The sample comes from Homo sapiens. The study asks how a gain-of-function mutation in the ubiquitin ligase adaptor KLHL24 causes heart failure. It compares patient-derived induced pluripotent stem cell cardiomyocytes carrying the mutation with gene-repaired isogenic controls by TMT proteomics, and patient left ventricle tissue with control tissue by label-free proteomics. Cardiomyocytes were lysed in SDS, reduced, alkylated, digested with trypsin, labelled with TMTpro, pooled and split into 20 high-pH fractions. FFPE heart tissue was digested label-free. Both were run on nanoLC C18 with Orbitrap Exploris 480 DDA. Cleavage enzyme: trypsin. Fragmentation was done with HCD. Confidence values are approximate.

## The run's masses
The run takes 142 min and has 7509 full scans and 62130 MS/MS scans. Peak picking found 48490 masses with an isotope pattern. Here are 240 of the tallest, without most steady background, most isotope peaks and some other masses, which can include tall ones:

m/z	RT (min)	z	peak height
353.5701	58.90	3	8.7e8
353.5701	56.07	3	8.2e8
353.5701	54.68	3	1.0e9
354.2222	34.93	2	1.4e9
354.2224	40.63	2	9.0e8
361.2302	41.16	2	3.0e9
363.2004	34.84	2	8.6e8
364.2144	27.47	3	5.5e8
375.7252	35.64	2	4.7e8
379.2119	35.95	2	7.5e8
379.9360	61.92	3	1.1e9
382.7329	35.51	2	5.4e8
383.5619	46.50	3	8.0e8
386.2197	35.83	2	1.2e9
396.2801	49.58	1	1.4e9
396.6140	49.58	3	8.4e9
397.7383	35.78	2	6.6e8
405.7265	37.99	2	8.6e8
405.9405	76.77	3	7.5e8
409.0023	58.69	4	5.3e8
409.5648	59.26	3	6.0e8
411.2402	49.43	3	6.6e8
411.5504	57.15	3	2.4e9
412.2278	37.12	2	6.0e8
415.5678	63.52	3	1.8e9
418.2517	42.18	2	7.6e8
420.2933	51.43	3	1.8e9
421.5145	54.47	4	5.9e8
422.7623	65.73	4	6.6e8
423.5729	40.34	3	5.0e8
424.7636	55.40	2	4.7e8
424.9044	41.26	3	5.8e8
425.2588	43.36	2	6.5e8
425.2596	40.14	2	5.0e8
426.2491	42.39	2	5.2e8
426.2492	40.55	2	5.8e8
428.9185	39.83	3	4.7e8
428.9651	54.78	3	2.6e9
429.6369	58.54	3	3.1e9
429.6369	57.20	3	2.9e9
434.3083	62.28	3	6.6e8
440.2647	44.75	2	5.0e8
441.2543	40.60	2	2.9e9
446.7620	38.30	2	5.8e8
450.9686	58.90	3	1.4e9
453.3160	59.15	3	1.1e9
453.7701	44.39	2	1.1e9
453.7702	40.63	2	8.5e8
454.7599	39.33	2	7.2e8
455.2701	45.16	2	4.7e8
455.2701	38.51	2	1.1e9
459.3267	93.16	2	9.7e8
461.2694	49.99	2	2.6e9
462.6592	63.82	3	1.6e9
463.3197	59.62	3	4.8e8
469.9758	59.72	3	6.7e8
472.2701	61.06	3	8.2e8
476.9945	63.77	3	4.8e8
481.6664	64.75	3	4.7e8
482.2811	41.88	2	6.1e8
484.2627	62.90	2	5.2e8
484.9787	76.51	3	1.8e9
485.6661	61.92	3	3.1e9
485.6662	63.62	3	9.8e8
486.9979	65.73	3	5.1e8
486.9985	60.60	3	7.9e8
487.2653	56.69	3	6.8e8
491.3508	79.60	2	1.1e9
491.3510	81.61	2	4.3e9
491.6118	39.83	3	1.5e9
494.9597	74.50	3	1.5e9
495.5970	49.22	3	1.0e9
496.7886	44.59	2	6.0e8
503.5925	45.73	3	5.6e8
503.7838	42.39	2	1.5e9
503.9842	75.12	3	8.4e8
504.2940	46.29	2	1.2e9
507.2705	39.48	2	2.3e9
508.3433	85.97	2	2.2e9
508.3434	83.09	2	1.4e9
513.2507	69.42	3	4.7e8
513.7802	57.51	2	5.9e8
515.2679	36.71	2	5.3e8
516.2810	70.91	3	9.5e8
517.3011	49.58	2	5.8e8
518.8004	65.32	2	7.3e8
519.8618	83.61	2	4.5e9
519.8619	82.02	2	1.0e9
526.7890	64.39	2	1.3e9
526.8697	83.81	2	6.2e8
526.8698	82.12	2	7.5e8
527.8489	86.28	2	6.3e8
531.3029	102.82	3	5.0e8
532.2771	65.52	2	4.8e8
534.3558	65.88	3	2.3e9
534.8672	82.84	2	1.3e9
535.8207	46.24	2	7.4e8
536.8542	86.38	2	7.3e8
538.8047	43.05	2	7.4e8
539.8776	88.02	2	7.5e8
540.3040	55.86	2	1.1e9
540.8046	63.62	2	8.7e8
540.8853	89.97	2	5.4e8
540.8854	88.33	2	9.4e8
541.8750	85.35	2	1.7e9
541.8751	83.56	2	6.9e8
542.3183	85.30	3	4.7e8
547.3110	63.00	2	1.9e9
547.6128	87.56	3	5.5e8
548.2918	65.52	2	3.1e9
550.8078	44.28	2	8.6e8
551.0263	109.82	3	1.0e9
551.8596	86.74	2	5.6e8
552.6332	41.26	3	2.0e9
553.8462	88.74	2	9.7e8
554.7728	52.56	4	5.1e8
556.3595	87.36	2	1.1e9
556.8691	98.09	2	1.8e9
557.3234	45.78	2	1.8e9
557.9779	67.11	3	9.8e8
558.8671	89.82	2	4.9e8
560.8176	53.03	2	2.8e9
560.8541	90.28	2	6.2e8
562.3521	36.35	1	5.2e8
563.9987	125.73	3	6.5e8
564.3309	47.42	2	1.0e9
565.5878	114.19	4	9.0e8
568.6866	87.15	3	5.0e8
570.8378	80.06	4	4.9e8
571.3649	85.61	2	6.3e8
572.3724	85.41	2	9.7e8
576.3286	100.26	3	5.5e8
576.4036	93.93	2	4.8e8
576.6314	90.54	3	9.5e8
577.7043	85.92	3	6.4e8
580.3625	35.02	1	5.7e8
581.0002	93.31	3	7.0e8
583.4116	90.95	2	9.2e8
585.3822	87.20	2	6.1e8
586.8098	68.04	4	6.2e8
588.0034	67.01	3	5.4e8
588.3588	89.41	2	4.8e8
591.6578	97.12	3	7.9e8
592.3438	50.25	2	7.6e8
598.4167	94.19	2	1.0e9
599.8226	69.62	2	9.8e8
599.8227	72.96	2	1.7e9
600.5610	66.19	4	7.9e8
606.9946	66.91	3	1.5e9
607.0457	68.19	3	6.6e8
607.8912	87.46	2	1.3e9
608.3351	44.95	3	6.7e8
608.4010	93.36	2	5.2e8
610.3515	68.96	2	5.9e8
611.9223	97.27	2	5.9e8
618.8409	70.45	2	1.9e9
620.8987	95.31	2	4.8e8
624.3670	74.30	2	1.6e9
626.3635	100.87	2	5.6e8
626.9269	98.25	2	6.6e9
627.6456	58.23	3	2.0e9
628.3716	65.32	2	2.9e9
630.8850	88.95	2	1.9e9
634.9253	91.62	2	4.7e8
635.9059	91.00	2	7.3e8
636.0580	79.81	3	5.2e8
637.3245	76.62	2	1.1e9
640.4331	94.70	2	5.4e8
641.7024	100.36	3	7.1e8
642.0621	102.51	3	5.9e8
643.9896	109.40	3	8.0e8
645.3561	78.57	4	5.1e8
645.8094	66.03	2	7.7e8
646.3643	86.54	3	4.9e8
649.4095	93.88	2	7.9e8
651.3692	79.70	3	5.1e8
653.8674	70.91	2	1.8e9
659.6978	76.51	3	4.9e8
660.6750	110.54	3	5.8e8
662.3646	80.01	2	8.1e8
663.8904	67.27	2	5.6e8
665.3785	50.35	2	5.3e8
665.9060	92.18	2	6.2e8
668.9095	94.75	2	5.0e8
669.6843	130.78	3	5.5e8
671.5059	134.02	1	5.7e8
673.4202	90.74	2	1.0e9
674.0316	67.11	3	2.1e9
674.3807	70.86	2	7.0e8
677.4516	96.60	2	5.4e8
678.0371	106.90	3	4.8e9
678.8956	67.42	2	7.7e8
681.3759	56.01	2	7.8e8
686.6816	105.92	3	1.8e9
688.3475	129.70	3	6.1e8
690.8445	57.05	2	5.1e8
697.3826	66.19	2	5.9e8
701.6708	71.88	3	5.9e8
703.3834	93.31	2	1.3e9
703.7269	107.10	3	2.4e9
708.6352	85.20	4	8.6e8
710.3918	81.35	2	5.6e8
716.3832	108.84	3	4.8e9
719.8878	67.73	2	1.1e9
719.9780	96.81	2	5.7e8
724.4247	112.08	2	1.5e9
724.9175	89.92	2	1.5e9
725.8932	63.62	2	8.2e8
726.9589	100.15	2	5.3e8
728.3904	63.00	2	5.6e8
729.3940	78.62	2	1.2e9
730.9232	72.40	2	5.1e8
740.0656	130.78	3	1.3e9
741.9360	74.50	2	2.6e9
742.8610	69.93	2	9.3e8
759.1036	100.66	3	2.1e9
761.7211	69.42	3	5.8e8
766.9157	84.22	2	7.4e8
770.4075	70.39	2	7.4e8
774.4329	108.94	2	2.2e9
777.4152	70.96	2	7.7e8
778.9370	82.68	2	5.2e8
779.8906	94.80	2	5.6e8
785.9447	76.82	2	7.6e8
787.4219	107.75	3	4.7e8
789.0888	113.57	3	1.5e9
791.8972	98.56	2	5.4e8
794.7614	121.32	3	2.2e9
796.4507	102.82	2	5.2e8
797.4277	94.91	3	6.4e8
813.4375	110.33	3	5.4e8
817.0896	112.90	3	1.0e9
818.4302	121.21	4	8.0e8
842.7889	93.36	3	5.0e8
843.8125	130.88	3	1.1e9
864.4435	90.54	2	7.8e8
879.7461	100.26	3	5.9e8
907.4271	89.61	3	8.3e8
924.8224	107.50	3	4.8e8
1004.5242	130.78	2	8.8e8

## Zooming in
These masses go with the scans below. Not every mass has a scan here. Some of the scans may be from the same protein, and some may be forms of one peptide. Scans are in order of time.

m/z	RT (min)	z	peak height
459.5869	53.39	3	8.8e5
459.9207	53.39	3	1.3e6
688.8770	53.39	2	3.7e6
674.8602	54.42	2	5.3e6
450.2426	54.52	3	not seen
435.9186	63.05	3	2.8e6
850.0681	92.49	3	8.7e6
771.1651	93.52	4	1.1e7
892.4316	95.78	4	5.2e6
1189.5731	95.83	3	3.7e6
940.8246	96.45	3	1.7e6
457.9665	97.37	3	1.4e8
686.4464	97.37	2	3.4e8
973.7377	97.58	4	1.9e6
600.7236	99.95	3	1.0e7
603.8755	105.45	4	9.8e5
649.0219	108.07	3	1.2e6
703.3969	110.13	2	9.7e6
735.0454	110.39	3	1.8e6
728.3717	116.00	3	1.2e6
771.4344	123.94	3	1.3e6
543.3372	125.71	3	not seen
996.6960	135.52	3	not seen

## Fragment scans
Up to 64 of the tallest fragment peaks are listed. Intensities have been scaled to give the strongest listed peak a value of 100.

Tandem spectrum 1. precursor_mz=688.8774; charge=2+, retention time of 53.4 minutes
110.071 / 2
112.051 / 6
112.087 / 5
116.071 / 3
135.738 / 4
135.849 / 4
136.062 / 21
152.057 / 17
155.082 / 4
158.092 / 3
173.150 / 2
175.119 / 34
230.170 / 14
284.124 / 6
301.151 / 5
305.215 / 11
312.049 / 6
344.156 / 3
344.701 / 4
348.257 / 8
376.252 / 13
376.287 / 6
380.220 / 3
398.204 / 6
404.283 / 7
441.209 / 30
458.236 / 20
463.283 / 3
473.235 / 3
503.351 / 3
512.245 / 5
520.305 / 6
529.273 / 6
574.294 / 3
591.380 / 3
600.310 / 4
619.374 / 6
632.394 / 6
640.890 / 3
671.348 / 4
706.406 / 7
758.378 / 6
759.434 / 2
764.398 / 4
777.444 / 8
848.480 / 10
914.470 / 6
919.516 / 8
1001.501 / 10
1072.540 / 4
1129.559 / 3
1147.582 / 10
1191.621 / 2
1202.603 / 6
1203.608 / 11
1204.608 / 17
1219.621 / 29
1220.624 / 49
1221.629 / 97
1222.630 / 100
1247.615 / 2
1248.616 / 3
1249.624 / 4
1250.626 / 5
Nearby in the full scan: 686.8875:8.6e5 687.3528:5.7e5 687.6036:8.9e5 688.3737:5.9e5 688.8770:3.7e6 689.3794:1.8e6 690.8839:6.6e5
Plausible peptides: {"[TMTpro]-ASGVSAAAPGER": "99%"}
Protein: Isoform 2 of Negative elongation factor B (NELFB, Q8WX92-2)
Fragment ions: 112.087 [immonium R-NH3]; 158.092 [y(1)-NH3]; 175.119 [y(1)]; 284.124 [internal PGE]; 301.151 [internal SAAA]; 305.215 [cleaved tag]; 344.156 [y(3)-NH3]; 348.257 [a(1)]; 376.252 [b(1)]; 441.209 [y(4)-NH3]; 458.236 [y(4)]; 463.283 [b(2)]; 512.245 [y(5)-NH3]; 520.305 [b(3)]; 529.273 [y(5)]; 591.380 [a(4)]; 600.310 [y(6)]; 619.374 [b(4)]; 671.348 [y(7)]; 706.406 [b(5)]; 758.378 [y(8)]; 759.434 [b(6)-H2O]; 777.444 [b(6)]; 848.480 [b(7)]; 914.470 [y(10)]; 919.516 [b(8)]; 1001.501 [y(11)]

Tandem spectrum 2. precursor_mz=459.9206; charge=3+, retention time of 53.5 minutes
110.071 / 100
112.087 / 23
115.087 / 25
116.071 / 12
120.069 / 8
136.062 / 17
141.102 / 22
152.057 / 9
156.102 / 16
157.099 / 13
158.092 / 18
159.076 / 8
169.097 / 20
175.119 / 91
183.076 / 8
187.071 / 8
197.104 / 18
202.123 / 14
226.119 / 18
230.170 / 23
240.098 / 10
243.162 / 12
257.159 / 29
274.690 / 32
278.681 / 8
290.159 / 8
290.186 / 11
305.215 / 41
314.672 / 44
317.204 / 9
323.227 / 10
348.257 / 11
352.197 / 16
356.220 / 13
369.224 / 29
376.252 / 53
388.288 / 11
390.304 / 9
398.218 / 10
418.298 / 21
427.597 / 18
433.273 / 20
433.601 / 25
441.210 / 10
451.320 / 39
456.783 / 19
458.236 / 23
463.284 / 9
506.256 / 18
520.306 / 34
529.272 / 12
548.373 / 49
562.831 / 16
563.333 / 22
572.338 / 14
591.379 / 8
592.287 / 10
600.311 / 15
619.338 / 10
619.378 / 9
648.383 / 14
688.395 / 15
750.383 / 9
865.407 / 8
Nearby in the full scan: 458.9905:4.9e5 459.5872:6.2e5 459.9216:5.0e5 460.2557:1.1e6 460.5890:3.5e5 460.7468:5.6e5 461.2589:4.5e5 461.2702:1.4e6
Plausible peptides: {"[TMTpro]-ASGVSAAAPGER via the M+1 peak": "99%"}
Protein: Isoform 2 of Negative elongation factor B (NELFB, Q8WX92-2)
Fragment ions: 112.087 [immonium R-NH3]; 158.092 [y(1)-NH3]; 175.119 [y(1)]; 226.119 [internal APG]; 305.215 [cleaved tag]; 348.257 [a(1)]; 376.252 [b(1)]; 441.210 [y(4)-NH3]; 458.236 [y(4)]; 463.284 [b(2)]; 520.306 [b(3)]; 529.272 [y(5)]; 591.379 [a(4)]; 600.311 [y(6)]; 619.378 [b(4)]; 688.395 [b(5)-H2O]

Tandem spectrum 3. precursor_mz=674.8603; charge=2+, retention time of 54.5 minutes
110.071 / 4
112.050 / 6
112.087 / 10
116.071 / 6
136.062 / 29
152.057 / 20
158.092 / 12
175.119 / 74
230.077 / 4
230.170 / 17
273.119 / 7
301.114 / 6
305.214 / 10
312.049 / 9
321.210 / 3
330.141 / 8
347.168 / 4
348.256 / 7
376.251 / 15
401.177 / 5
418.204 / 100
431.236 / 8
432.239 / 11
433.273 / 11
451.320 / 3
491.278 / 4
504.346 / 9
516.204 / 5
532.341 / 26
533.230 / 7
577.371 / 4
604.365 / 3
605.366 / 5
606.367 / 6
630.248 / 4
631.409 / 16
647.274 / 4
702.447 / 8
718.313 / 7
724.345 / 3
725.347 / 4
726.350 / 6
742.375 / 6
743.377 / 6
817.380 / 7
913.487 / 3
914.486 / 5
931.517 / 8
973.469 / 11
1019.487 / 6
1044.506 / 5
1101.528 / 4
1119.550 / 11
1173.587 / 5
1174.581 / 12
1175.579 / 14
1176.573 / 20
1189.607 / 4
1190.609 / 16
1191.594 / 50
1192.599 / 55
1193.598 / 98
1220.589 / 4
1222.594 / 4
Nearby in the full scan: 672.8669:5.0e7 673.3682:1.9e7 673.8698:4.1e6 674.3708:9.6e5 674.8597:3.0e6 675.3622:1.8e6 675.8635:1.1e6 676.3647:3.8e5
Plausible peptides: {"[TMTpro]-AGVVANDAGDR": "99%"}
Protein: Heat shock 70 kDa protein 14 (HSPA14, Q0VDF9)
Fragment ions: 112.087 [immonium R-NH3]; 158.092 [y(1)-NH3]; 175.119 [y(1)]; 230.077 [internal ND]; 273.119 [y(2)-NH3]; 301.114 [internal AND]; 305.214 [cleaved tag]; 330.141 [y(3)-NH3]; 347.168 [y(3)]; 348.256 [a(1)]; 376.251 [b(1)]; 401.177 [y(4)-NH3]; 418.204 [y(4)]; 433.273 [b(2)]; 504.346 [a(3)]; 516.204 [y(5)-NH3]; 532.341 [b(3)]; 533.230 [y(5)]; 630.248 [y(6)-NH3]; 631.409 [b(4)]; 647.274 [y(6)]; 702.447 [b(5)]; 718.313 [y(7)]; 817.380 [y(8)]; 914.486 [b(7)-NH3]; 931.517 [b(7)]; 973.469 [y(10)]

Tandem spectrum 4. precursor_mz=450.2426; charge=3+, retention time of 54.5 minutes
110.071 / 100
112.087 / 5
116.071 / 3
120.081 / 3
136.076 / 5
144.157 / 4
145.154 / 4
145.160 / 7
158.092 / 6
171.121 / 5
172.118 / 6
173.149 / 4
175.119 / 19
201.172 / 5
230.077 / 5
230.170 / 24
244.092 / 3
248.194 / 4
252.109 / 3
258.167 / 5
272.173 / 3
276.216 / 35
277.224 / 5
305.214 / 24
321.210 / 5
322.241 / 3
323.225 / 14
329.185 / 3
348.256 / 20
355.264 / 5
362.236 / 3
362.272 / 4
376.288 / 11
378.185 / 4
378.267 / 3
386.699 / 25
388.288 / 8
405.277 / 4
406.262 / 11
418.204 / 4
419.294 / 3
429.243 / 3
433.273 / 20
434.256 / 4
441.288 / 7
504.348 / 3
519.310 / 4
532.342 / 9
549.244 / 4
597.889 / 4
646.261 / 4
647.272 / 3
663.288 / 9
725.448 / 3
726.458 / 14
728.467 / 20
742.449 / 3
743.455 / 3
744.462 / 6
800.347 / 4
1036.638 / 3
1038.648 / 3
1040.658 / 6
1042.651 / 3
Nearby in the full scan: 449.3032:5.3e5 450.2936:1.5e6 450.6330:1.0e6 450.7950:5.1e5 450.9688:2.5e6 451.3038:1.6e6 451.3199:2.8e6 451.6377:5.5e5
Same neutral mass as scan 3, at another charge and at about the same time. Recurring here: that scan's b(2), b(3), y(1), y(4) and y(6).
Plausible peptides: {"[TMTpro]-AGVVANDAGDR": "98%"}
Protein: Heat shock 70 kDa protein 14 (HSPA14, Q0VDF9)
Fragment ions: 112.087 [immonium R-NH3]; 158.092 [y(1)-NH3]; 175.119 [y(1)]; 305.214 [cleaved tag]; 348.256 [a(1)]; 405.277 [a(2)]; 418.204 [y(4)]; 433.273 [b(2)]; 504.348 [a(3)]; 532.342 [b(3)]; 647.272 [y(6)]; 800.347 [y(8)-NH3]

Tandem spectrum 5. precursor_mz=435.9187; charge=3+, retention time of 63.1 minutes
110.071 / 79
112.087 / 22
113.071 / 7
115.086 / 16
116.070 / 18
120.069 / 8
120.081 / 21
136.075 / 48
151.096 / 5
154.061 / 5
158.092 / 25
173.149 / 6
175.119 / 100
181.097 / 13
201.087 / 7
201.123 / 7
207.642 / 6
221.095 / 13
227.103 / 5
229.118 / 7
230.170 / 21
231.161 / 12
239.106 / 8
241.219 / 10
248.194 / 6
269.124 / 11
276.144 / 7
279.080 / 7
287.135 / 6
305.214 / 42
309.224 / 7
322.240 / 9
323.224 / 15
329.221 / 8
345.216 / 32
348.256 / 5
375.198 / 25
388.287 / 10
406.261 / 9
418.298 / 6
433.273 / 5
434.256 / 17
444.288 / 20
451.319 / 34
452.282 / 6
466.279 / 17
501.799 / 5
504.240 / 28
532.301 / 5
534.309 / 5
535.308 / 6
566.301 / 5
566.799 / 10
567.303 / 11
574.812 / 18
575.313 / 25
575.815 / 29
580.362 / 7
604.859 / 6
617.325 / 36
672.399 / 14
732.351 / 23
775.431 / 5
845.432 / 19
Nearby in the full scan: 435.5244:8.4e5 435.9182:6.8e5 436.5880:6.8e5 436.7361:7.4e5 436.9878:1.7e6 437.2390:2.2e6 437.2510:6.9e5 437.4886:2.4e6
Plausible peptides: {"[TMTpro]-RLDIEAER": "99%"}
Protein: Myb/SANT-like DNA-binding domain-containing protein 4 (MSANTD4, Q8NCY6)
Fragment ions: 112.087 [immonium R-NH3]; 158.092 [y(1)-NH3]; 175.119 [y(1)]; 231.161 [b(1)++]; 287.135 [y(2)-NH3]; 305.214 [cleaved tag]; 345.216 [b(3)++]; 375.198 [y(3)]; 466.279 [b(5)++]; 501.799 [b(6)++]; 504.240 [y(4)]; 617.325 [y(5)]; 672.399 [b(3)-NH3]; 732.351 [y(6)]; 845.432 [y(7)]

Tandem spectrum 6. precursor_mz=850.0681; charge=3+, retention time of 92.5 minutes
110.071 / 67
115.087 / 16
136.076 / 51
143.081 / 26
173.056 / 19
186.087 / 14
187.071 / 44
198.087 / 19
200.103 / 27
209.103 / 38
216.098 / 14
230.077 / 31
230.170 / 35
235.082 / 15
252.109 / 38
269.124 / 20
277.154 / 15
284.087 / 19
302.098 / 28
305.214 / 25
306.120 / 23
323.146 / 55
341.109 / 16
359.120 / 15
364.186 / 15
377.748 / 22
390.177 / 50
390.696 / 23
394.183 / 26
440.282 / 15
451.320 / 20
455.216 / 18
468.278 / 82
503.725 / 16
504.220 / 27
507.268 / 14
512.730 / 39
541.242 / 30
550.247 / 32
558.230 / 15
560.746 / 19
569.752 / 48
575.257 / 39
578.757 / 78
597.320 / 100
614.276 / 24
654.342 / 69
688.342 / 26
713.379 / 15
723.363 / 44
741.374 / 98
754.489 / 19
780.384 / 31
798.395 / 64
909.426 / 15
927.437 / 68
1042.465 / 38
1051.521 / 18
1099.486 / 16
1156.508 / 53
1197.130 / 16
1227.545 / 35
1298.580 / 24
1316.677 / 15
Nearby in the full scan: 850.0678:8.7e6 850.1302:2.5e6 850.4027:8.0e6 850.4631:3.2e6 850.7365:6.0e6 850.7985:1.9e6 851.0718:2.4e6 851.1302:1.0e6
Plausible peptides: {"[TMTpro]-YEGSGEDGGAAAQSLYIANHAY": "99%"}
Protein: Fructose-bisphosphate aldolase C (ALDOC, P09972)
Fragment ions: 110.071 [immonium H]; 115.087 [internal AA-CO]; 136.076 [immonium Y]; 143.081 [internal AA]; 173.056 [internal DG]; 186.087 [internal AN]; 187.071 [internal EG]; 198.087 [internal QS-H2O]; 200.103 [internal AQ]; 209.103 [internal HA]; 216.098 [internal QS]; 230.077 [internal DGG]; 252.109 [internal NH]; 277.154 [internal LY]; 284.087 [internal GED-H2O]; 302.098 [internal GED]; 305.214 [cleaved tag]; 323.146 [internal ANH]; 359.120 [internal GEDG]; 364.186 [internal SLY]; 390.177 [y(3)]; 394.183 [internal ANHA]; 440.282 [a(1)]; 468.278 [b(1)]; 504.220 [y(4)]; 558.230 [y(5)-NH3]; 575.257 [y(5)]; 597.320 [b(2)]; 654.342 [b(3)]; 688.342 [y(6)]; 713.379 [a(4)]; 723.363 [b(4)-H2O]; 741.374 [b(4)]; 780.384 [b(5)-H2O]; 798.395 [b(5)]; 909.426 [b(6)-H2O]; 927.437 [b(6)]; 1042.465 [b(7)]; 1051.521 [y(9)]; 1099.486 [b(8)]; 1156.508 [b(9)]; 1227.545 [b(10)]; 1298.580 [b(11)]

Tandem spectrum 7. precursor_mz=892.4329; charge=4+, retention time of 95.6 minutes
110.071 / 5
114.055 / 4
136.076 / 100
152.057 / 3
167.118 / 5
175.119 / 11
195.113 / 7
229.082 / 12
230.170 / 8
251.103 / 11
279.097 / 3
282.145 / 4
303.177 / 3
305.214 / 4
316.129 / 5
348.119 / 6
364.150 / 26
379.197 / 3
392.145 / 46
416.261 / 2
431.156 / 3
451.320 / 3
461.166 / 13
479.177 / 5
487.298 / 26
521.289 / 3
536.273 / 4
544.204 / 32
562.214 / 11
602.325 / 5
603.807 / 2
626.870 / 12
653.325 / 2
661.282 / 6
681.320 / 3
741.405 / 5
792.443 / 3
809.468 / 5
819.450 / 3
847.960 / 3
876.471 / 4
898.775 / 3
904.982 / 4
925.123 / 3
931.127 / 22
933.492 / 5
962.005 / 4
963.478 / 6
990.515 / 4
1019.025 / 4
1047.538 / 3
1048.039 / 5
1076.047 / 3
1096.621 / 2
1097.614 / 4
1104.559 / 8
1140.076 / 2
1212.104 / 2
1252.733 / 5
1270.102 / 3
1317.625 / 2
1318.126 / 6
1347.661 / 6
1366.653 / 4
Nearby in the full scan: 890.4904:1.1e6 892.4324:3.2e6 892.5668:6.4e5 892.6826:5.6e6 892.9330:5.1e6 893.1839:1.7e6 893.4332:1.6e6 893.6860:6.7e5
Plausible peptides: {"[Acetyl]-ADYSTVPPPSSGSAGGGGGGGGGGGVNDAFK[TMTpro]DALQR": "99%"}
Protein: Far upstream element-binding protein 1 (FUBP1, Q96AE4)
Fragment ions: 114.055 [b(1)]; 136.076 [immonium Y]; 167.118 [internal PP-CO]; 175.119 [y(1)]; 195.113 [internal PP]; 229.082 [b(2)]; 251.103 [internal YS]; 279.097 [internal DY]; 282.145 [internal PPS]; 303.177 [y(2)]; 305.214 [cleaved tag]; 364.150 [a(3)]; 379.197 [internal PPPS]; 392.145 [b(3)]; 416.261 [y(3)]; 461.166 [b(4)-H2O]; 479.177 [b(4)]; 487.298 [y(4)]; 562.214 [b(5)-H2O]; 602.325 [y(5)]; 626.870 [y(8)++]; 661.282 [b(6)-H2O]; 741.405 [y(10)++]; 819.450 [y(12)++]; 847.960 [y(13)++]; 876.471 [y(14)++]; 898.775 [y(28)+++]; 904.982 [y(15)++]; 931.127 [y(29)+++]; 933.492 [y(16)++]; 962.005 [y(17)++]; 963.478 [y(30)+++]; 990.515 [y(18)++]; 1019.025 [y(19)++]; 1047.538 [y(20)++]; 1048.039 [y(20)++ isotope]; 1076.047 [y(21)++]; 1104.559 [y(22)++]; 1140.076 [y(23)++]; 1212.104 [y(25)++]; 1252.733 [y(8)]; 1347.661 [y(28)++]

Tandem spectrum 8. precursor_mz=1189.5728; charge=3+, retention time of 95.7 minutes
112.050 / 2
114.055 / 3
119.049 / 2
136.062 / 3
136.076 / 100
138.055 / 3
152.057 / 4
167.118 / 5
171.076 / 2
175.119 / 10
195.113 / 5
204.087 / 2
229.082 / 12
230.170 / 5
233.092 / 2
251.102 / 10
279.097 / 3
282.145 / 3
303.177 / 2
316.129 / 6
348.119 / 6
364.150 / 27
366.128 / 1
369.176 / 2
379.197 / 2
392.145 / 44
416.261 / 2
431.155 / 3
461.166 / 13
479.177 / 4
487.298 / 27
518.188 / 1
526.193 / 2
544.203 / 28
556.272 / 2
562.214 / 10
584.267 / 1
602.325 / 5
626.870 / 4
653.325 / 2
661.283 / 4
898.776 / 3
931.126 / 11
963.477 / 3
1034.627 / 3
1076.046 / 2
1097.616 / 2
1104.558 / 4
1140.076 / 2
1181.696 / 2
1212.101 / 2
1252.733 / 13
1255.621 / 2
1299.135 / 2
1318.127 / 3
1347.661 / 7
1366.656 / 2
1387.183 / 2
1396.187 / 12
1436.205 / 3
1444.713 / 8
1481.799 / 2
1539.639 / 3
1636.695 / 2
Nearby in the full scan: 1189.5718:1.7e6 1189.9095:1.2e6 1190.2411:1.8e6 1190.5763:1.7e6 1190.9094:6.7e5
Same neutral mass as scan 7, in a different charge state and at about the same time. The peaks in common include that scan's y(5), y(8), y(8)++, y(21)++, y(22)++, y(23)++, y(25)++ and y(28)++.
Plausible peptides: {"[Acetyl]-ADYSTVPPPSSGSAGGGGGGGGGGGVNDAFK[TMTpro]DALQR": "99%"}
Protein: Far upstream element-binding protein 1 (FUBP1, Q96AE4)
Fragment ions: 114.055 [b(1)]; 136.076 [immonium Y]; 167.118 [internal PP-CO]; 175.119 [y(1)]; 195.113 [internal PP]; 229.082 [b(2)]; 233.092 [internal YS-H2O]; 251.102 [internal YS]; 279.097 [internal DY]; 282.145 [internal PPS]; 303.177 [y(2)]; 348.119 [internal DYS-H2O]; 364.150 [a(3)]; 366.128 [internal DYS]; 369.176 [internal PPSS]; 379.197 [internal PPPS]; 392.145 [b(3)]; 416.261 [y(3)]; 461.166 [b(4)-H2O]; 479.177 [b(4)]; 487.298 [y(4)]; 562.214 [b(5)-H2O]; 602.325 [y(5)]; 626.870 [y(8)++]; 661.283 [b(6)-H2O]; 1034.627 [y(6)]; 1076.046 [y(21)++]; 1104.558 [y(22)++]; 1140.076 [y(23)++]; 1181.696 [y(7)]; 1212.101 [y(25)++]; 1252.733 [y(8)]; 1255.621 [y(26)++]; 1299.135 [y(27)++]; 1347.661 [y(28)++]; 1387.183 [y(29)-H2O++]; 1396.187 [y(29)++]; 1436.205 [y(30)-NH3++]; 1444.713 [y(30)++]; 1481.799 [y(10)]

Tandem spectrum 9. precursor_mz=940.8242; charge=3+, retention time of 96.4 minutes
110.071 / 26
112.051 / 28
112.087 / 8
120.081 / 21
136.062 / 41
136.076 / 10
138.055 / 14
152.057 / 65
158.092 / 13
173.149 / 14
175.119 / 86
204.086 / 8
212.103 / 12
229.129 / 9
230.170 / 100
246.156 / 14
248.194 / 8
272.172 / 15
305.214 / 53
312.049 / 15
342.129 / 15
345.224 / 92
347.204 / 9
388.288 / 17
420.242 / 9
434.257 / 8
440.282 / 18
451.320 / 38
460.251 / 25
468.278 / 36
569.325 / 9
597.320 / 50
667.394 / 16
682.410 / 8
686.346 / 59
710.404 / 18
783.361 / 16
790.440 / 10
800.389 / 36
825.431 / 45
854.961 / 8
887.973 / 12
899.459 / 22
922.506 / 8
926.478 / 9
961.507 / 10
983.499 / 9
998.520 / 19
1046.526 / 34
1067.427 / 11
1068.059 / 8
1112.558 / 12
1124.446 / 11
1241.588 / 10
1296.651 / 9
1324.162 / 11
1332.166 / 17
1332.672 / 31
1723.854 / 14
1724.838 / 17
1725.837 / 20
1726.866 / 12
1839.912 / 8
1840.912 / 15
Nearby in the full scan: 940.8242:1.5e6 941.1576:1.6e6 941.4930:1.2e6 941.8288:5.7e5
Plausible peptides: {"[TMTpro]-YEIDTGEETK[TMTpro]FVNPEDVAR": "99%"}
Protein: Heat shock 70 kDa protein 14 (HSPA14, Q0VDF9)
Fragment ions: 112.087 [immonium R-NH3]; 120.081 [immonium F]; 136.076 [immonium Y]; 158.092 [y(1)-NH3]; 175.119 [y(1)]; 212.103 [internal NP]; 229.129 [y(2)-NH3]; 246.156 [y(2)]; 305.214 [cleaved tag]; 342.129 [internal PED]; 345.224 [y(3)]; 440.282 [a(1)]; 460.251 [y(4)]; 468.278 [b(1)]; 569.325 [a(2)]; 597.320 [b(2)]; 682.410 [a(3)]; 686.346 [y(6)]; 710.404 [b(3)]; 783.361 [y(7)-NH3]; 790.440 [y(11)++]; 800.389 [y(7)]; 825.431 [b(4)]; 854.961 [y(12)++]; 887.973 [b(10)++]; 899.459 [y(8)]; 926.478 [b(5)]; 961.507 [b(11)++]; 983.499 [b(6)]; 998.520 [y(15)++]; 1046.526 [y(9)]; 1068.059 [b(13)++]; 1241.588 [b(8)]

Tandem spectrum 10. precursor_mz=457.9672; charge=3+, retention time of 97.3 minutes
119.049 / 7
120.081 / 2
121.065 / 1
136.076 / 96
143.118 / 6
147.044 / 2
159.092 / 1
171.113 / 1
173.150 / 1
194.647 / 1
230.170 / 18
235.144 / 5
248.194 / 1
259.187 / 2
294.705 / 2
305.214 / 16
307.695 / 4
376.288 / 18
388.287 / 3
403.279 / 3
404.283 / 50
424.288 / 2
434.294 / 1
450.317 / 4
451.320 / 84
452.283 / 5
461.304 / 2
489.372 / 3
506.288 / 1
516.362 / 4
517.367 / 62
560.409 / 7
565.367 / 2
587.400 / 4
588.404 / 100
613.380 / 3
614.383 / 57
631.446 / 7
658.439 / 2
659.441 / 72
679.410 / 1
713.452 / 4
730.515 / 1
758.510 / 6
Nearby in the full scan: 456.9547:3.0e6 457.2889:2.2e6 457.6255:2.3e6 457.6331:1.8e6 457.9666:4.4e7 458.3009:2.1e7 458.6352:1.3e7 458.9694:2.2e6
Plausible peptides: {"[TMTpro]-VLAAVYK[TMTpro]": "99%"}
Protein: Fructose-bisphosphate aldolase C (ALDOC, P09972) (or a close relative)
Fragment ions: 136.076 [immonium Y]; 143.118 [internal AV-CO]; 171.113 [internal AV]; 305.214 [cleaved tag]; 307.695 [y(2)++]; 376.288 [a(1)]; 404.283 [b(1)]; 434.294 [y(1)-NH3]; 451.320 [y(1)]; 489.372 [a(2)]; 517.367 [b(2)]; 560.409 [a(3)]; 588.404 [b(3)]; 614.383 [y(2)]; 631.446 [a(4)]; 659.441 [b(4)]; 713.452 [y(3)]; 730.515 [a(5)]; 758.510 [b(5)]

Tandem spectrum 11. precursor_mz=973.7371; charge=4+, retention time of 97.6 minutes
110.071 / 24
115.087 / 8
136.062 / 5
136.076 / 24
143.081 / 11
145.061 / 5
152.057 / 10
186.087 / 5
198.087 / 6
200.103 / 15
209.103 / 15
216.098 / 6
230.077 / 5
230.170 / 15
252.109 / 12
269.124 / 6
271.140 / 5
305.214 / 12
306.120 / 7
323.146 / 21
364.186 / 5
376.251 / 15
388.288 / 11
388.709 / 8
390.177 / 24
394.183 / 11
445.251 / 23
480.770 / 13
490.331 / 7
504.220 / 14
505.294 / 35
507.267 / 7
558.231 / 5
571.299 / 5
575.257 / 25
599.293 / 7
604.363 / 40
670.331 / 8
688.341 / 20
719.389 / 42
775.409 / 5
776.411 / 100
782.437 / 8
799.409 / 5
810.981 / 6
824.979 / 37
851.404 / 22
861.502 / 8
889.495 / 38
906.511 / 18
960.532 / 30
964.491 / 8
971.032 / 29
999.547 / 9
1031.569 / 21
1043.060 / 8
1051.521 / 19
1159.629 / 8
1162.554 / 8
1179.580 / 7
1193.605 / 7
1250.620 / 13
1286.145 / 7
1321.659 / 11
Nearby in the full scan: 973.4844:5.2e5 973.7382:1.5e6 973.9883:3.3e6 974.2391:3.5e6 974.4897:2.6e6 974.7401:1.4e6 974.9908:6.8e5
Compared with scan 6, this peptide measures about 1343.74 Da heavier. Shared peaks include that scan's y(3), y(4), y(5), y(6) and y(9).
Plausible peptides: {"[TMTpro]-AEVN[Deamidated]GLAAQGK[TMTpro]YEGSGEDGGAAAQSLYIANHAY": "99%"}
Protein: Fructose-bisphosphate aldolase C (ALDOC, P09972)
Fragment ions: 110.071 [immonium H]; 115.087 [internal AA-CO]; 136.076 [immonium Y]; 143.081 [internal AA]; 145.061 [internal GS]; 186.087 [internal QG]; 198.087 [internal QS-H2O]; 200.103 [internal AQ]; 209.103 [internal HA]; 216.098 [internal QS]; 230.077 [internal DGG]; 252.109 [internal NH]; 271.140 [internal AAQ]; 305.214 [cleaved tag]; 323.146 [internal ANH]; 364.186 [internal SLY]; 376.251 [b(1)]; 390.177 [y(3)]; 394.183 [internal ANHA]; 490.331 [internal GK[TMTpro]]; 504.220 [y(4)]; 505.294 [b(2)]; 558.231 [y(5)-NH3]; 575.257 [y(5)]; 604.363 [b(3)]; 688.341 [y(6)]; 719.389 [b(4)]; 776.411 [b(5)]; 782.437 [internal GK[TMTpro]YE]; 824.979 [b(11)++]; 851.404 [y(7)]; 861.502 [a(6)]; 889.495 [b(6)]; 906.511 [b(12)++]; 960.532 [b(7)]; 964.491 [y(8)]; 971.032 [b(13)++]; 999.547 [b(14)++]; 1031.569 [b(8)]; 1043.060 [b(15)++]; 1051.521 [y(9)]; 1159.629 [b(9)]; 1162.554 [y(10)-NH3]; 1179.580 [y(10)]; 1193.605 [b(18)++]; 1250.620 [y(11)]; 1286.145 [b(21)++]; 1321.659 [y(12)]

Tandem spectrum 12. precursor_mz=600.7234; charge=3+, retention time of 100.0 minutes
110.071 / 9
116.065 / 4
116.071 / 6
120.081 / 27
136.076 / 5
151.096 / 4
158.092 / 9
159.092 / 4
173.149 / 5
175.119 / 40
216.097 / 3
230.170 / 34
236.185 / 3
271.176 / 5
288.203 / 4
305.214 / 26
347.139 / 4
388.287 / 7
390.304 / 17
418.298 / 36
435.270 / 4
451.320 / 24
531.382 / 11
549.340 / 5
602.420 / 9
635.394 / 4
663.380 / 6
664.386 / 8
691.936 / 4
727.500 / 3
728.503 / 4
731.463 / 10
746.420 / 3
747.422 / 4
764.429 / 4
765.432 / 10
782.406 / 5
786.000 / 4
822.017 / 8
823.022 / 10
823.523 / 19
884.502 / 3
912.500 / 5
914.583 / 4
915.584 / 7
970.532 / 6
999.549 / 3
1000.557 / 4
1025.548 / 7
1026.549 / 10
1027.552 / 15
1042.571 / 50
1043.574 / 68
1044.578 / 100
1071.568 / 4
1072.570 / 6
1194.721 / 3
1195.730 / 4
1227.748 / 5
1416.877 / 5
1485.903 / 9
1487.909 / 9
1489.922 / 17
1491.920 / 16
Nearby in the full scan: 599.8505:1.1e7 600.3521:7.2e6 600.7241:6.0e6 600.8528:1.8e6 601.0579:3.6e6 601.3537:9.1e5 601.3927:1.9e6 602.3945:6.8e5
Plausible peptides: {"[TMTpro]-ILAEK[TMTpro]WK[TMTpro]": "98%"}
Protein: SH2 domain-containing protein 4B (SH2D4B, Q5SQS7)
Fragment ions: 159.092 [immonium W]; 305.214 [cleaved tag]; 390.304 [a(1)]; 418.298 [b(1)]; 451.320 [y(1)]; 531.382 [b(2)]; 602.420 [b(3)]; 635.394 [y(5)++]; 691.936 [y(6)++]; 731.463 [b(4)]

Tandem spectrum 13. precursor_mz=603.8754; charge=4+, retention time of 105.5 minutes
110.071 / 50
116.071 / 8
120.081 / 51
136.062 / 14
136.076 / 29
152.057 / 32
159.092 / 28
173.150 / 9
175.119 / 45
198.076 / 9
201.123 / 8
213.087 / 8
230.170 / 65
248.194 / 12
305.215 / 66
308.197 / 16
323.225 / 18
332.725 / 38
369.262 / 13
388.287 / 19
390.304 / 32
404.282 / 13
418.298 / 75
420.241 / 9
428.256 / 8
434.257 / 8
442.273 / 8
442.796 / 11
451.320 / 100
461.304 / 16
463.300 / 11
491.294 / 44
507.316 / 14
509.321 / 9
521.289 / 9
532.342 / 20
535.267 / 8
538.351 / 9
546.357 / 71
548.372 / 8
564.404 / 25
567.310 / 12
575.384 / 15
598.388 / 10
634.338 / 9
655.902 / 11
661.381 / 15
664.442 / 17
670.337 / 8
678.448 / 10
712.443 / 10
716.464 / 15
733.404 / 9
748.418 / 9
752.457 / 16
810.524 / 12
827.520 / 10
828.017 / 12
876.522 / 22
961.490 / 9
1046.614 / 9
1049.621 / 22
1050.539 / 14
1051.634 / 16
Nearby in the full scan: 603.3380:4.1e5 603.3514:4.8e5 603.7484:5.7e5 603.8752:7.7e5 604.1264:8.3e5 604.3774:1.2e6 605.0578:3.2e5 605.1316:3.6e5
Plausible peptides: {"[TMTpro]-K[TMTpro]FPLDTLIPDGK[TMTpro]R": "99%"}
Protein: Vascular endothelial growth factor receptor 1 (FLT1, P17948)
Fragment ions: 120.081 [immonium F]; 175.119 [y(1)]; 305.215 [cleaved tag]; 332.725 [y(3)++]; 369.262 [b(1)++]; 442.796 [b(2)++]; 655.902 [b(6)++]; 664.442 [y(3)]; 712.443 [b(7)++]; 876.522 [y(5)]

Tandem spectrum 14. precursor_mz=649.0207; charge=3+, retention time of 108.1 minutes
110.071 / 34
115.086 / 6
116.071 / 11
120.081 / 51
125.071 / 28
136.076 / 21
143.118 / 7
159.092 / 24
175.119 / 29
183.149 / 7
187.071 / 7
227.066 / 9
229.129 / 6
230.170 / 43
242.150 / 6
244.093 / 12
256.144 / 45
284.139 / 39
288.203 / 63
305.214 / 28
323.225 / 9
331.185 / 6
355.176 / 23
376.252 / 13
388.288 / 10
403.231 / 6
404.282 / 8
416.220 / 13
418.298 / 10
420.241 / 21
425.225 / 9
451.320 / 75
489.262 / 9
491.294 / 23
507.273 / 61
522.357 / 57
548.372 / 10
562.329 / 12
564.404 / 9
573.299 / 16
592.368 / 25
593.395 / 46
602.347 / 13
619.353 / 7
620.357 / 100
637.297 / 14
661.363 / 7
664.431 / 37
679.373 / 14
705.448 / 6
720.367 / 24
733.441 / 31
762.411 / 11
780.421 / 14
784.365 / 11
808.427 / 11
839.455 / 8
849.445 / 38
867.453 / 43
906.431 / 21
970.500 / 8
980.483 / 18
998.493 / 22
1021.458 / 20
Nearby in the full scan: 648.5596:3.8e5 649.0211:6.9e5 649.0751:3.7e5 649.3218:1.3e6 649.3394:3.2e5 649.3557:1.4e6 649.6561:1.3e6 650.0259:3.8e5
Plausible peptides: {"[TMTpro]-WTSTSMPWAAAK[TMTpro]": "99%"}
Protein: Isoaspartyl peptidase/L-asparaginase (ASRGL1, Q7L266)
Fragment ions: 159.092 [immonium W]; 305.214 [cleaved tag]; 355.176 [internal PWA]; 451.320 [y(1)]; 491.294 [b(1)]; 522.357 [y(2)]; 593.395 [y(3)]; 661.363 [b(3)-H2O]; 664.431 [y(4)]; 679.373 [b(3)]; 762.411 [b(4)-H2O]; 780.421 [b(4)]; 839.455 [a(5)]; 849.445 [b(5)-H2O]; 867.453 [b(5)]; 970.500 [a(6)]; 980.483 [b(6)-H2O]; 998.493 [b(6)]
Looks chimeric with: [TMTpro]-DSLLQDGEFSM[Oxidation]DLR (3+, m/z 649.32): 175.119 [y(1)]; 288.203 [y(2)]; 403.231 [y(3)]; 507.273 [b(2)]; 620.357 [b(3)]; 637.297 [y(5)]; 733.441 [b(4)]; 784.365 [y(6)]

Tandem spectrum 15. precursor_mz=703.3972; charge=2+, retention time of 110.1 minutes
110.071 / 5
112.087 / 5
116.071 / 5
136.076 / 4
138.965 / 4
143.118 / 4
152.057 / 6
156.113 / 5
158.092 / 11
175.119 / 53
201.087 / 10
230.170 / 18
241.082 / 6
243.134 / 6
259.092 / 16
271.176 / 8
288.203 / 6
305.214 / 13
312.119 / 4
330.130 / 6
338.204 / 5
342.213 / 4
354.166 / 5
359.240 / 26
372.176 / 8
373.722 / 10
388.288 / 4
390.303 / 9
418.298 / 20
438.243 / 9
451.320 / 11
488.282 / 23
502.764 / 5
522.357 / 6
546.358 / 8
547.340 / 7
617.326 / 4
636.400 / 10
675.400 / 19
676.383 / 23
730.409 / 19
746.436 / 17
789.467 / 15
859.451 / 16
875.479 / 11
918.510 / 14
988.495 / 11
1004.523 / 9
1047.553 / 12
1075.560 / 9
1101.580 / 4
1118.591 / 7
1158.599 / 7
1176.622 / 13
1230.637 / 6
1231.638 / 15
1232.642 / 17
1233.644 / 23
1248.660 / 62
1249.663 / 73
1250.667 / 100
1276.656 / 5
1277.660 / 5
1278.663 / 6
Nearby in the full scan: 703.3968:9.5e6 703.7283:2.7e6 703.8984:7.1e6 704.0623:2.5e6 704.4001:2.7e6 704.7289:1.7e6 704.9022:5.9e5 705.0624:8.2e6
Plausible peptides: {"[TMTpro]-IEELEEALR": "99%"}
Protein: ELKS/Rab6-interacting/CAST family member 1 (ERC1, Q8IUD2)
Fragment ions: 112.087 [immonium R-NH3]; 158.092 [y(1)-NH3]; 175.119 [y(1)]; 271.176 [y(2)-NH3]; 288.203 [y(2)]; 305.214 [cleaved tag]; 312.119 [internal EEA-H2O]; 330.130 [internal EEA]; 342.213 [y(3)-NH3]; 354.166 [internal EEL-H2O]; 359.240 [y(3)]; 372.176 [internal EEL]; 390.303 [a(1)]; 418.298 [b(1)]; 488.282 [y(4)]; 547.340 [b(2)]; 617.326 [y(5)]; 676.383 [b(3)]; 730.409 [y(6)]; 789.467 [b(4)]; 859.451 [y(7)]; 918.510 [b(5)]; 988.495 [y(8)]; 1047.553 [b(6)]; 1118.591 [b(7)]
Looks chimeric with: [TMTpro]-LQEAEEAVEAVNAK[TMTpro] (3+, m/z 703.73): 451.320 [y(1)]; 522.357 [y(2)]; 546.358 [b(2)]; 636.400 [y(3)]; 675.400 [b(3)]; 746.436 [b(4)]; 875.479 [b(5)]; 1004.523 [b(6)]; 1075.560 [b(7)]

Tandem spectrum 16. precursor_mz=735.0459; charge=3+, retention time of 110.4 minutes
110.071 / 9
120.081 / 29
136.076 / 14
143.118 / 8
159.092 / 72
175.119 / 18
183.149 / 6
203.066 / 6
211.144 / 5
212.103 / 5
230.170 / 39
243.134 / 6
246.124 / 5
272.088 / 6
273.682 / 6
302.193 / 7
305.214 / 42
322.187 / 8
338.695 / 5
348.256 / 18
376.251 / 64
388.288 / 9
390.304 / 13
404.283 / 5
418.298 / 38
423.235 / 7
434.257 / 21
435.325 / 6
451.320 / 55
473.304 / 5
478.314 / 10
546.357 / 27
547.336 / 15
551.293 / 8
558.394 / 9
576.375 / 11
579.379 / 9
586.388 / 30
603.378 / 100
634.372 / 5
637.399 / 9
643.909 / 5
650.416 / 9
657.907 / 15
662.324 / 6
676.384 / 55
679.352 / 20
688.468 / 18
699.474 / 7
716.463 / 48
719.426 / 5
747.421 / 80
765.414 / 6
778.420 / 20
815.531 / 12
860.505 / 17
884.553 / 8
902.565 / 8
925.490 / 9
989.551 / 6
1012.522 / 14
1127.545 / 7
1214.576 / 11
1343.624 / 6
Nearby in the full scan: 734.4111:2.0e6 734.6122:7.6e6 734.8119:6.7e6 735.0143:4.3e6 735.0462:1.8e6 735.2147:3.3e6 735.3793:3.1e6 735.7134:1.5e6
Plausible peptides: {"[TMTpro]-EIEAIESDSFVQQTFR": "99%"}
Protein: Serine/Arginine-related protein 53 (RSRC1, Q96IZ7)
Fragment ions: 120.081 [immonium F]; 175.119 [y(1)]; 305.214 [cleaved tag]; 322.187 [y(2)]; 423.235 [y(3)]; 434.257 [b(1)]; 547.336 [b(2)]; 551.293 [y(4)]; 662.324 [y(5)-NH3]; 676.384 [b(3)]; 679.352 [y(5)]; 719.426 [a(4)]; 747.421 [b(4)]; 778.420 [y(6)]; 860.505 [b(5)]; 925.490 [y(7)]; 989.551 [b(6)]; 1012.522 [y(8)]; 1127.545 [y(9)]; 1214.576 [y(10)]; 1343.624 [y(11)]

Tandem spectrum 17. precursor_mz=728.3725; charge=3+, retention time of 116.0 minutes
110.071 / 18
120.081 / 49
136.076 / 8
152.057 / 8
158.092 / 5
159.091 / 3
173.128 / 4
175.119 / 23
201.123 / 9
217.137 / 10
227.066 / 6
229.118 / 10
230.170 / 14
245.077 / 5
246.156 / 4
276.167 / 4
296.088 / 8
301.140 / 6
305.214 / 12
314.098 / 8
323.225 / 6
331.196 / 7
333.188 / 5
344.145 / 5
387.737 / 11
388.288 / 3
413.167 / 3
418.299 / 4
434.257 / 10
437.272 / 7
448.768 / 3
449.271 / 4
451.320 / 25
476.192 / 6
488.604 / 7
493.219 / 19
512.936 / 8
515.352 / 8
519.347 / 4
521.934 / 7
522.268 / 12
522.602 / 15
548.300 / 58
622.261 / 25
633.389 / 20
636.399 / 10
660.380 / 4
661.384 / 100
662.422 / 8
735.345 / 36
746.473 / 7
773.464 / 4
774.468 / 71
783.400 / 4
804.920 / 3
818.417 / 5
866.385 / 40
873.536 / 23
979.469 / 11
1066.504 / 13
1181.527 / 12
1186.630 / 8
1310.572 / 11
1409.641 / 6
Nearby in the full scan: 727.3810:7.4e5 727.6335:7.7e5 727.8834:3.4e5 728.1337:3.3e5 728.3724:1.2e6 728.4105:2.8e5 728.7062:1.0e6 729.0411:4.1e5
Plausible peptides: {"[TMTpro]-ENLLVEDSLMIEC[Carbamidomethyl]SAR": "99%"}
Protein: Heat shock 70 kDa protein 14 (HSPA14, Q0VDF9)
Fragment ions: 158.092 [y(1)-NH3]; 173.128 [internal SL-CO]; 175.119 [y(1)]; 201.123 [internal SL]; 227.066 [internal ED-H2O]; 229.118 [internal VE]; 245.077 [internal ED]; 246.156 [y(2)]; 305.214 [cleaved tag]; 333.188 [y(3)]; 344.145 [internal VED]; 434.257 [b(1)]; 476.192 [y(4)-NH3]; 493.219 [y(4)]; 548.300 [b(2)]; 622.261 [y(5)]; 633.389 [a(3)]; 661.384 [b(3)]; 735.345 [y(6)]; 746.473 [a(4)]; 774.468 [b(4)]; 866.385 [y(7)]; 873.536 [b(5)]; 979.469 [y(8)]; 1066.504 [y(9)]; 1181.527 [y(10)]; 1186.630 [b(8)-H2O]; 1310.572 [y(11)]; 1409.641 [y(12)]

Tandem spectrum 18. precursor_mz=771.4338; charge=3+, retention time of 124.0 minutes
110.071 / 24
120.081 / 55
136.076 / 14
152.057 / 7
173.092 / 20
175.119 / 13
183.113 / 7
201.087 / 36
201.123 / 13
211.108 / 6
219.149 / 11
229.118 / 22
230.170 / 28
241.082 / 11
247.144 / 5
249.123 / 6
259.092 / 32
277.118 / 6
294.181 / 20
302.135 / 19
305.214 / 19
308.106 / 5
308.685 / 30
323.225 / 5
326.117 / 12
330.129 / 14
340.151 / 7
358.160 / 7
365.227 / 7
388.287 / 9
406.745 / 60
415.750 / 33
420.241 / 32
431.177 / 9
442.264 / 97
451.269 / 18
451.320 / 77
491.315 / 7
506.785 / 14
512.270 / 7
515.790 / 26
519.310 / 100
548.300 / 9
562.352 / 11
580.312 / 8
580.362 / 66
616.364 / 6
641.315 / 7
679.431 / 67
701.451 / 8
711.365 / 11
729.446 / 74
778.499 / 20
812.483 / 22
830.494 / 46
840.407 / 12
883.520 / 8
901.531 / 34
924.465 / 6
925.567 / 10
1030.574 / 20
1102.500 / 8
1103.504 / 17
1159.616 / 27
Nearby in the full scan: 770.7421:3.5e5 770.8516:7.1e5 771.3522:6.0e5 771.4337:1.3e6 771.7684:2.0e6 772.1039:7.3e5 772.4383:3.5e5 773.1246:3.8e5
Plausible peptides: {"[TMTpro]-DVPLTAEEVEFVVEK[TMTpro]": "99%"}
Protein: Fanconi anemia group I protein (FANCI, Q9NVI1)
Fragment ions: 120.081 [immonium F]; 173.092 [internal TA]; 201.087 [internal AE]; 201.123 [internal EV-CO]; 211.108 [internal EV-H2O]; 219.149 [internal FV-CO]; 229.118 [internal EV]; 241.082 [internal EE-H2O]; 247.144 [internal FV]; 249.123 [internal EF-CO]; 259.092 [internal EE]; 277.118 [internal EF]; 302.135 [internal TAE]; 305.214 [cleaved tag]; 330.129 [internal AEE]; 340.151 [internal EEV-H2O]; 358.160 [internal EEV]; 420.241 [b(1)]; 431.177 [internal TAEE]; 451.320 [y(1)]; 491.315 [a(2)]; 512.270 [internal PLTAE]; 519.310 [b(2)]; 562.352 [y(2)-H2O]; 580.362 [y(2)]; 616.364 [b(3)]; 641.315 [internal PLTAEE]; 679.431 [y(3)]; 701.451 [a(4)]; 729.446 [b(4)]; 778.499 [y(4)]; 812.483 [b(5)-H2O]; 830.494 [b(5)]; 883.520 [b(6)-H2O]; 901.531 [b(6)]; 925.567 [y(5)]; 1030.574 [b(7)]; 1159.616 [b(8)]

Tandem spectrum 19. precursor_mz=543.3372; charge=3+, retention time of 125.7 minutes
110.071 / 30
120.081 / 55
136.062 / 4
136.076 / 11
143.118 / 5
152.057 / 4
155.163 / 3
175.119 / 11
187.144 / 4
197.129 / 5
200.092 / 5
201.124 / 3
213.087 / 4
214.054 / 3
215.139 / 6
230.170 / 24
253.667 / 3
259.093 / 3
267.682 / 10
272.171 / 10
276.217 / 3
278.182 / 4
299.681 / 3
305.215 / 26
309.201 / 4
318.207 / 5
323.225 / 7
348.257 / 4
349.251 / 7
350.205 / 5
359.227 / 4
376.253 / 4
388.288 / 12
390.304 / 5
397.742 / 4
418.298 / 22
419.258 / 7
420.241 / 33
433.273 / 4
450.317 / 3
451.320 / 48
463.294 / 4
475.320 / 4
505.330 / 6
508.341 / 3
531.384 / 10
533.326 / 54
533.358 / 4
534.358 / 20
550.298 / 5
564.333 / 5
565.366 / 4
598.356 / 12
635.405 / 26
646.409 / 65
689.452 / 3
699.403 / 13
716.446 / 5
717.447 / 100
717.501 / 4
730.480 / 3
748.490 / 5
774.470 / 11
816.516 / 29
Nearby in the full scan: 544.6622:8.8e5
Plausible peptides: {"[TMTpro]-DILAVLTM[Oxidation]K[TMTpro]": "99%"}
Protein: Heat shock 70 kDa protein 14 (HSPA14, Q0VDF9)
Fragment ions: 187.144 [internal LT-CO]; 197.129 [internal LT-H2O]; 215.139 [internal LT]; 267.682 [y(2)-CH4SO++]; 299.681 [y(2)++]; 305.215 [cleaved tag]; 318.207 [y(3)-CH4SO++]; 350.205 [y(3)++]; 397.742 [y(4)-H2O++]; 420.241 [b(1)]; 451.320 [y(1)]; 505.330 [a(2)]; 533.326 [b(2)]; 534.358 [y(2)-CH4SO]; 598.356 [y(2)]; 635.405 [y(3)-CH4SO]; 646.409 [b(3)]; 689.452 [a(4)]; 699.403 [y(3)]; 717.447 [b(4)]; 748.490 [y(4)-CH4SO]; 816.516 [b(5)]

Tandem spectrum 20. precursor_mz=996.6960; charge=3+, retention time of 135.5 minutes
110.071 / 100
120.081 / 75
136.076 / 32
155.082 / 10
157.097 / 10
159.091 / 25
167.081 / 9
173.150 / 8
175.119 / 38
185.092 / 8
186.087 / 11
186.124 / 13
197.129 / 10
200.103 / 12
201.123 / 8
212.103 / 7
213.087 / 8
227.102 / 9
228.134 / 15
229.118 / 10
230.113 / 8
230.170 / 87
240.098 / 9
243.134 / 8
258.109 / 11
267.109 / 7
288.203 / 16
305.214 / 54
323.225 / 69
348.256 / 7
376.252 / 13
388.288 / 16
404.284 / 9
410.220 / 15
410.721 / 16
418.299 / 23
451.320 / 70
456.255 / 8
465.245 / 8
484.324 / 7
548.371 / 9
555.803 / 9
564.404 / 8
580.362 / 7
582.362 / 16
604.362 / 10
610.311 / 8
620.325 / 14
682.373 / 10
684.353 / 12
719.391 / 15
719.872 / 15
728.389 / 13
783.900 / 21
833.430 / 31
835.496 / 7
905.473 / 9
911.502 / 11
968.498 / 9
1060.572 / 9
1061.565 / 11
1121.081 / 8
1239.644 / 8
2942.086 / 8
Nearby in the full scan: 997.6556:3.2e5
Plausible peptides: unassigned

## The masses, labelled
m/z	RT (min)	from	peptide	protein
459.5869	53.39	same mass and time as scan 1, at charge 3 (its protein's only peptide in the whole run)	[TMTpro]-ASGVSAAAPGER	NELFB (rests on one peptide)
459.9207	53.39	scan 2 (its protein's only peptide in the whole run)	[TMTpro]-ASGVSAAAPGER via the M+1 peak	NELFB (rests on one peptide)
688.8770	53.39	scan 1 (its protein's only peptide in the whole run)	[TMTpro]-ASGVSAAAPGER	NELFB (rests on one peptide)
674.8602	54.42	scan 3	[TMTpro]-AGVVANDAGDR	HSPA14
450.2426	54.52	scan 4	[TMTpro]-AGVVANDAGDR	HSPA14
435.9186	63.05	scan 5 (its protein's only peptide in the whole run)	[TMTpro]-RLDIEAER	MSANTD4 (rests on one peptide)
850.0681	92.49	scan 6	[TMTpro]-YEGSGEDGGAAAQSLYIANHAY	ALDOC
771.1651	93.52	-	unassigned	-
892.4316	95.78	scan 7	[Acetyl]-ADYSTVPPPSSGSAGGGGGGGGGGGVNDAFK[TMTpro]DALQR	FUBP1
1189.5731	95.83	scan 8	[Acetyl]-ADYSTVPPPSSGSAGGGGGGGGGGGVNDAFK[TMTpro]DALQR	FUBP1
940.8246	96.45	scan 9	[TMTpro]-YEIDTGEETK[TMTpro]FVNPEDVAR	HSPA14
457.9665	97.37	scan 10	[TMTpro]-VLAAVYK[TMTpro]	ALDOC (or a close relative)
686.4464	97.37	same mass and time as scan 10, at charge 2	[TMTpro]-VLAAVYK[TMTpro]	ALDOC (or a close relative)
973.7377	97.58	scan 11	[TMTpro]-AEVN[Deamidated]GLAAQGK[TMTpro]YEGSGEDGGAAAQSLYIANHAY	ALDOC
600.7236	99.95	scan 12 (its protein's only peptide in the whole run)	[TMTpro]-ILAEK[TMTpro]WK[TMTpro]	SH2D4B (rests on one peptide)
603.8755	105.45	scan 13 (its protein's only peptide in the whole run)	[TMTpro]-K[TMTpro]FPLDTLIPDGK[TMTpro]R	FLT1 (rests on one peptide)
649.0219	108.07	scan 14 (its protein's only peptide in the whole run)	[TMTpro]-WTSTSMPWAAAK[TMTpro]	ASRGL1 (rests on one peptide)
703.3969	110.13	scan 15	[TMTpro]-IEELEEALR	ERC1
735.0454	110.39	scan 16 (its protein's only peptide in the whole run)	[TMTpro]-EIEAIESDSFVQQTFR	RSRC1 (rests on one peptide)
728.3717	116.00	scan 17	[TMTpro]-ENLLVEDSLMIEC[Carbamidomethyl]SAR	HSPA14
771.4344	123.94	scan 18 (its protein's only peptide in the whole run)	[TMTpro]-DVPLTAEEVEFVVEK[TMTpro]	FANCI (rests on one peptide)
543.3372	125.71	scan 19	[TMTpro]-DILAVLTM[Oxidation]K[TMTpro]	HSPA14
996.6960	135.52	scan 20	unassigned	-

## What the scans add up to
- Scans 3, 4, 9, 17 and 19: 4 peptides of Heat shock 70 kDa protein 14 (HSPA14, Q0VDF9). These scans cover residues 23-33, 100-118, 382-397 and 475-483 of its 509 residues.
- Scans 6, 10 and 11: 3 peptides of Fructose-bisphosphate aldolase C (ALDOC, P09972). These scans cover residues 209-215 and 332-364 of its 364 residues. 1 of the peptides could also come from a close relative.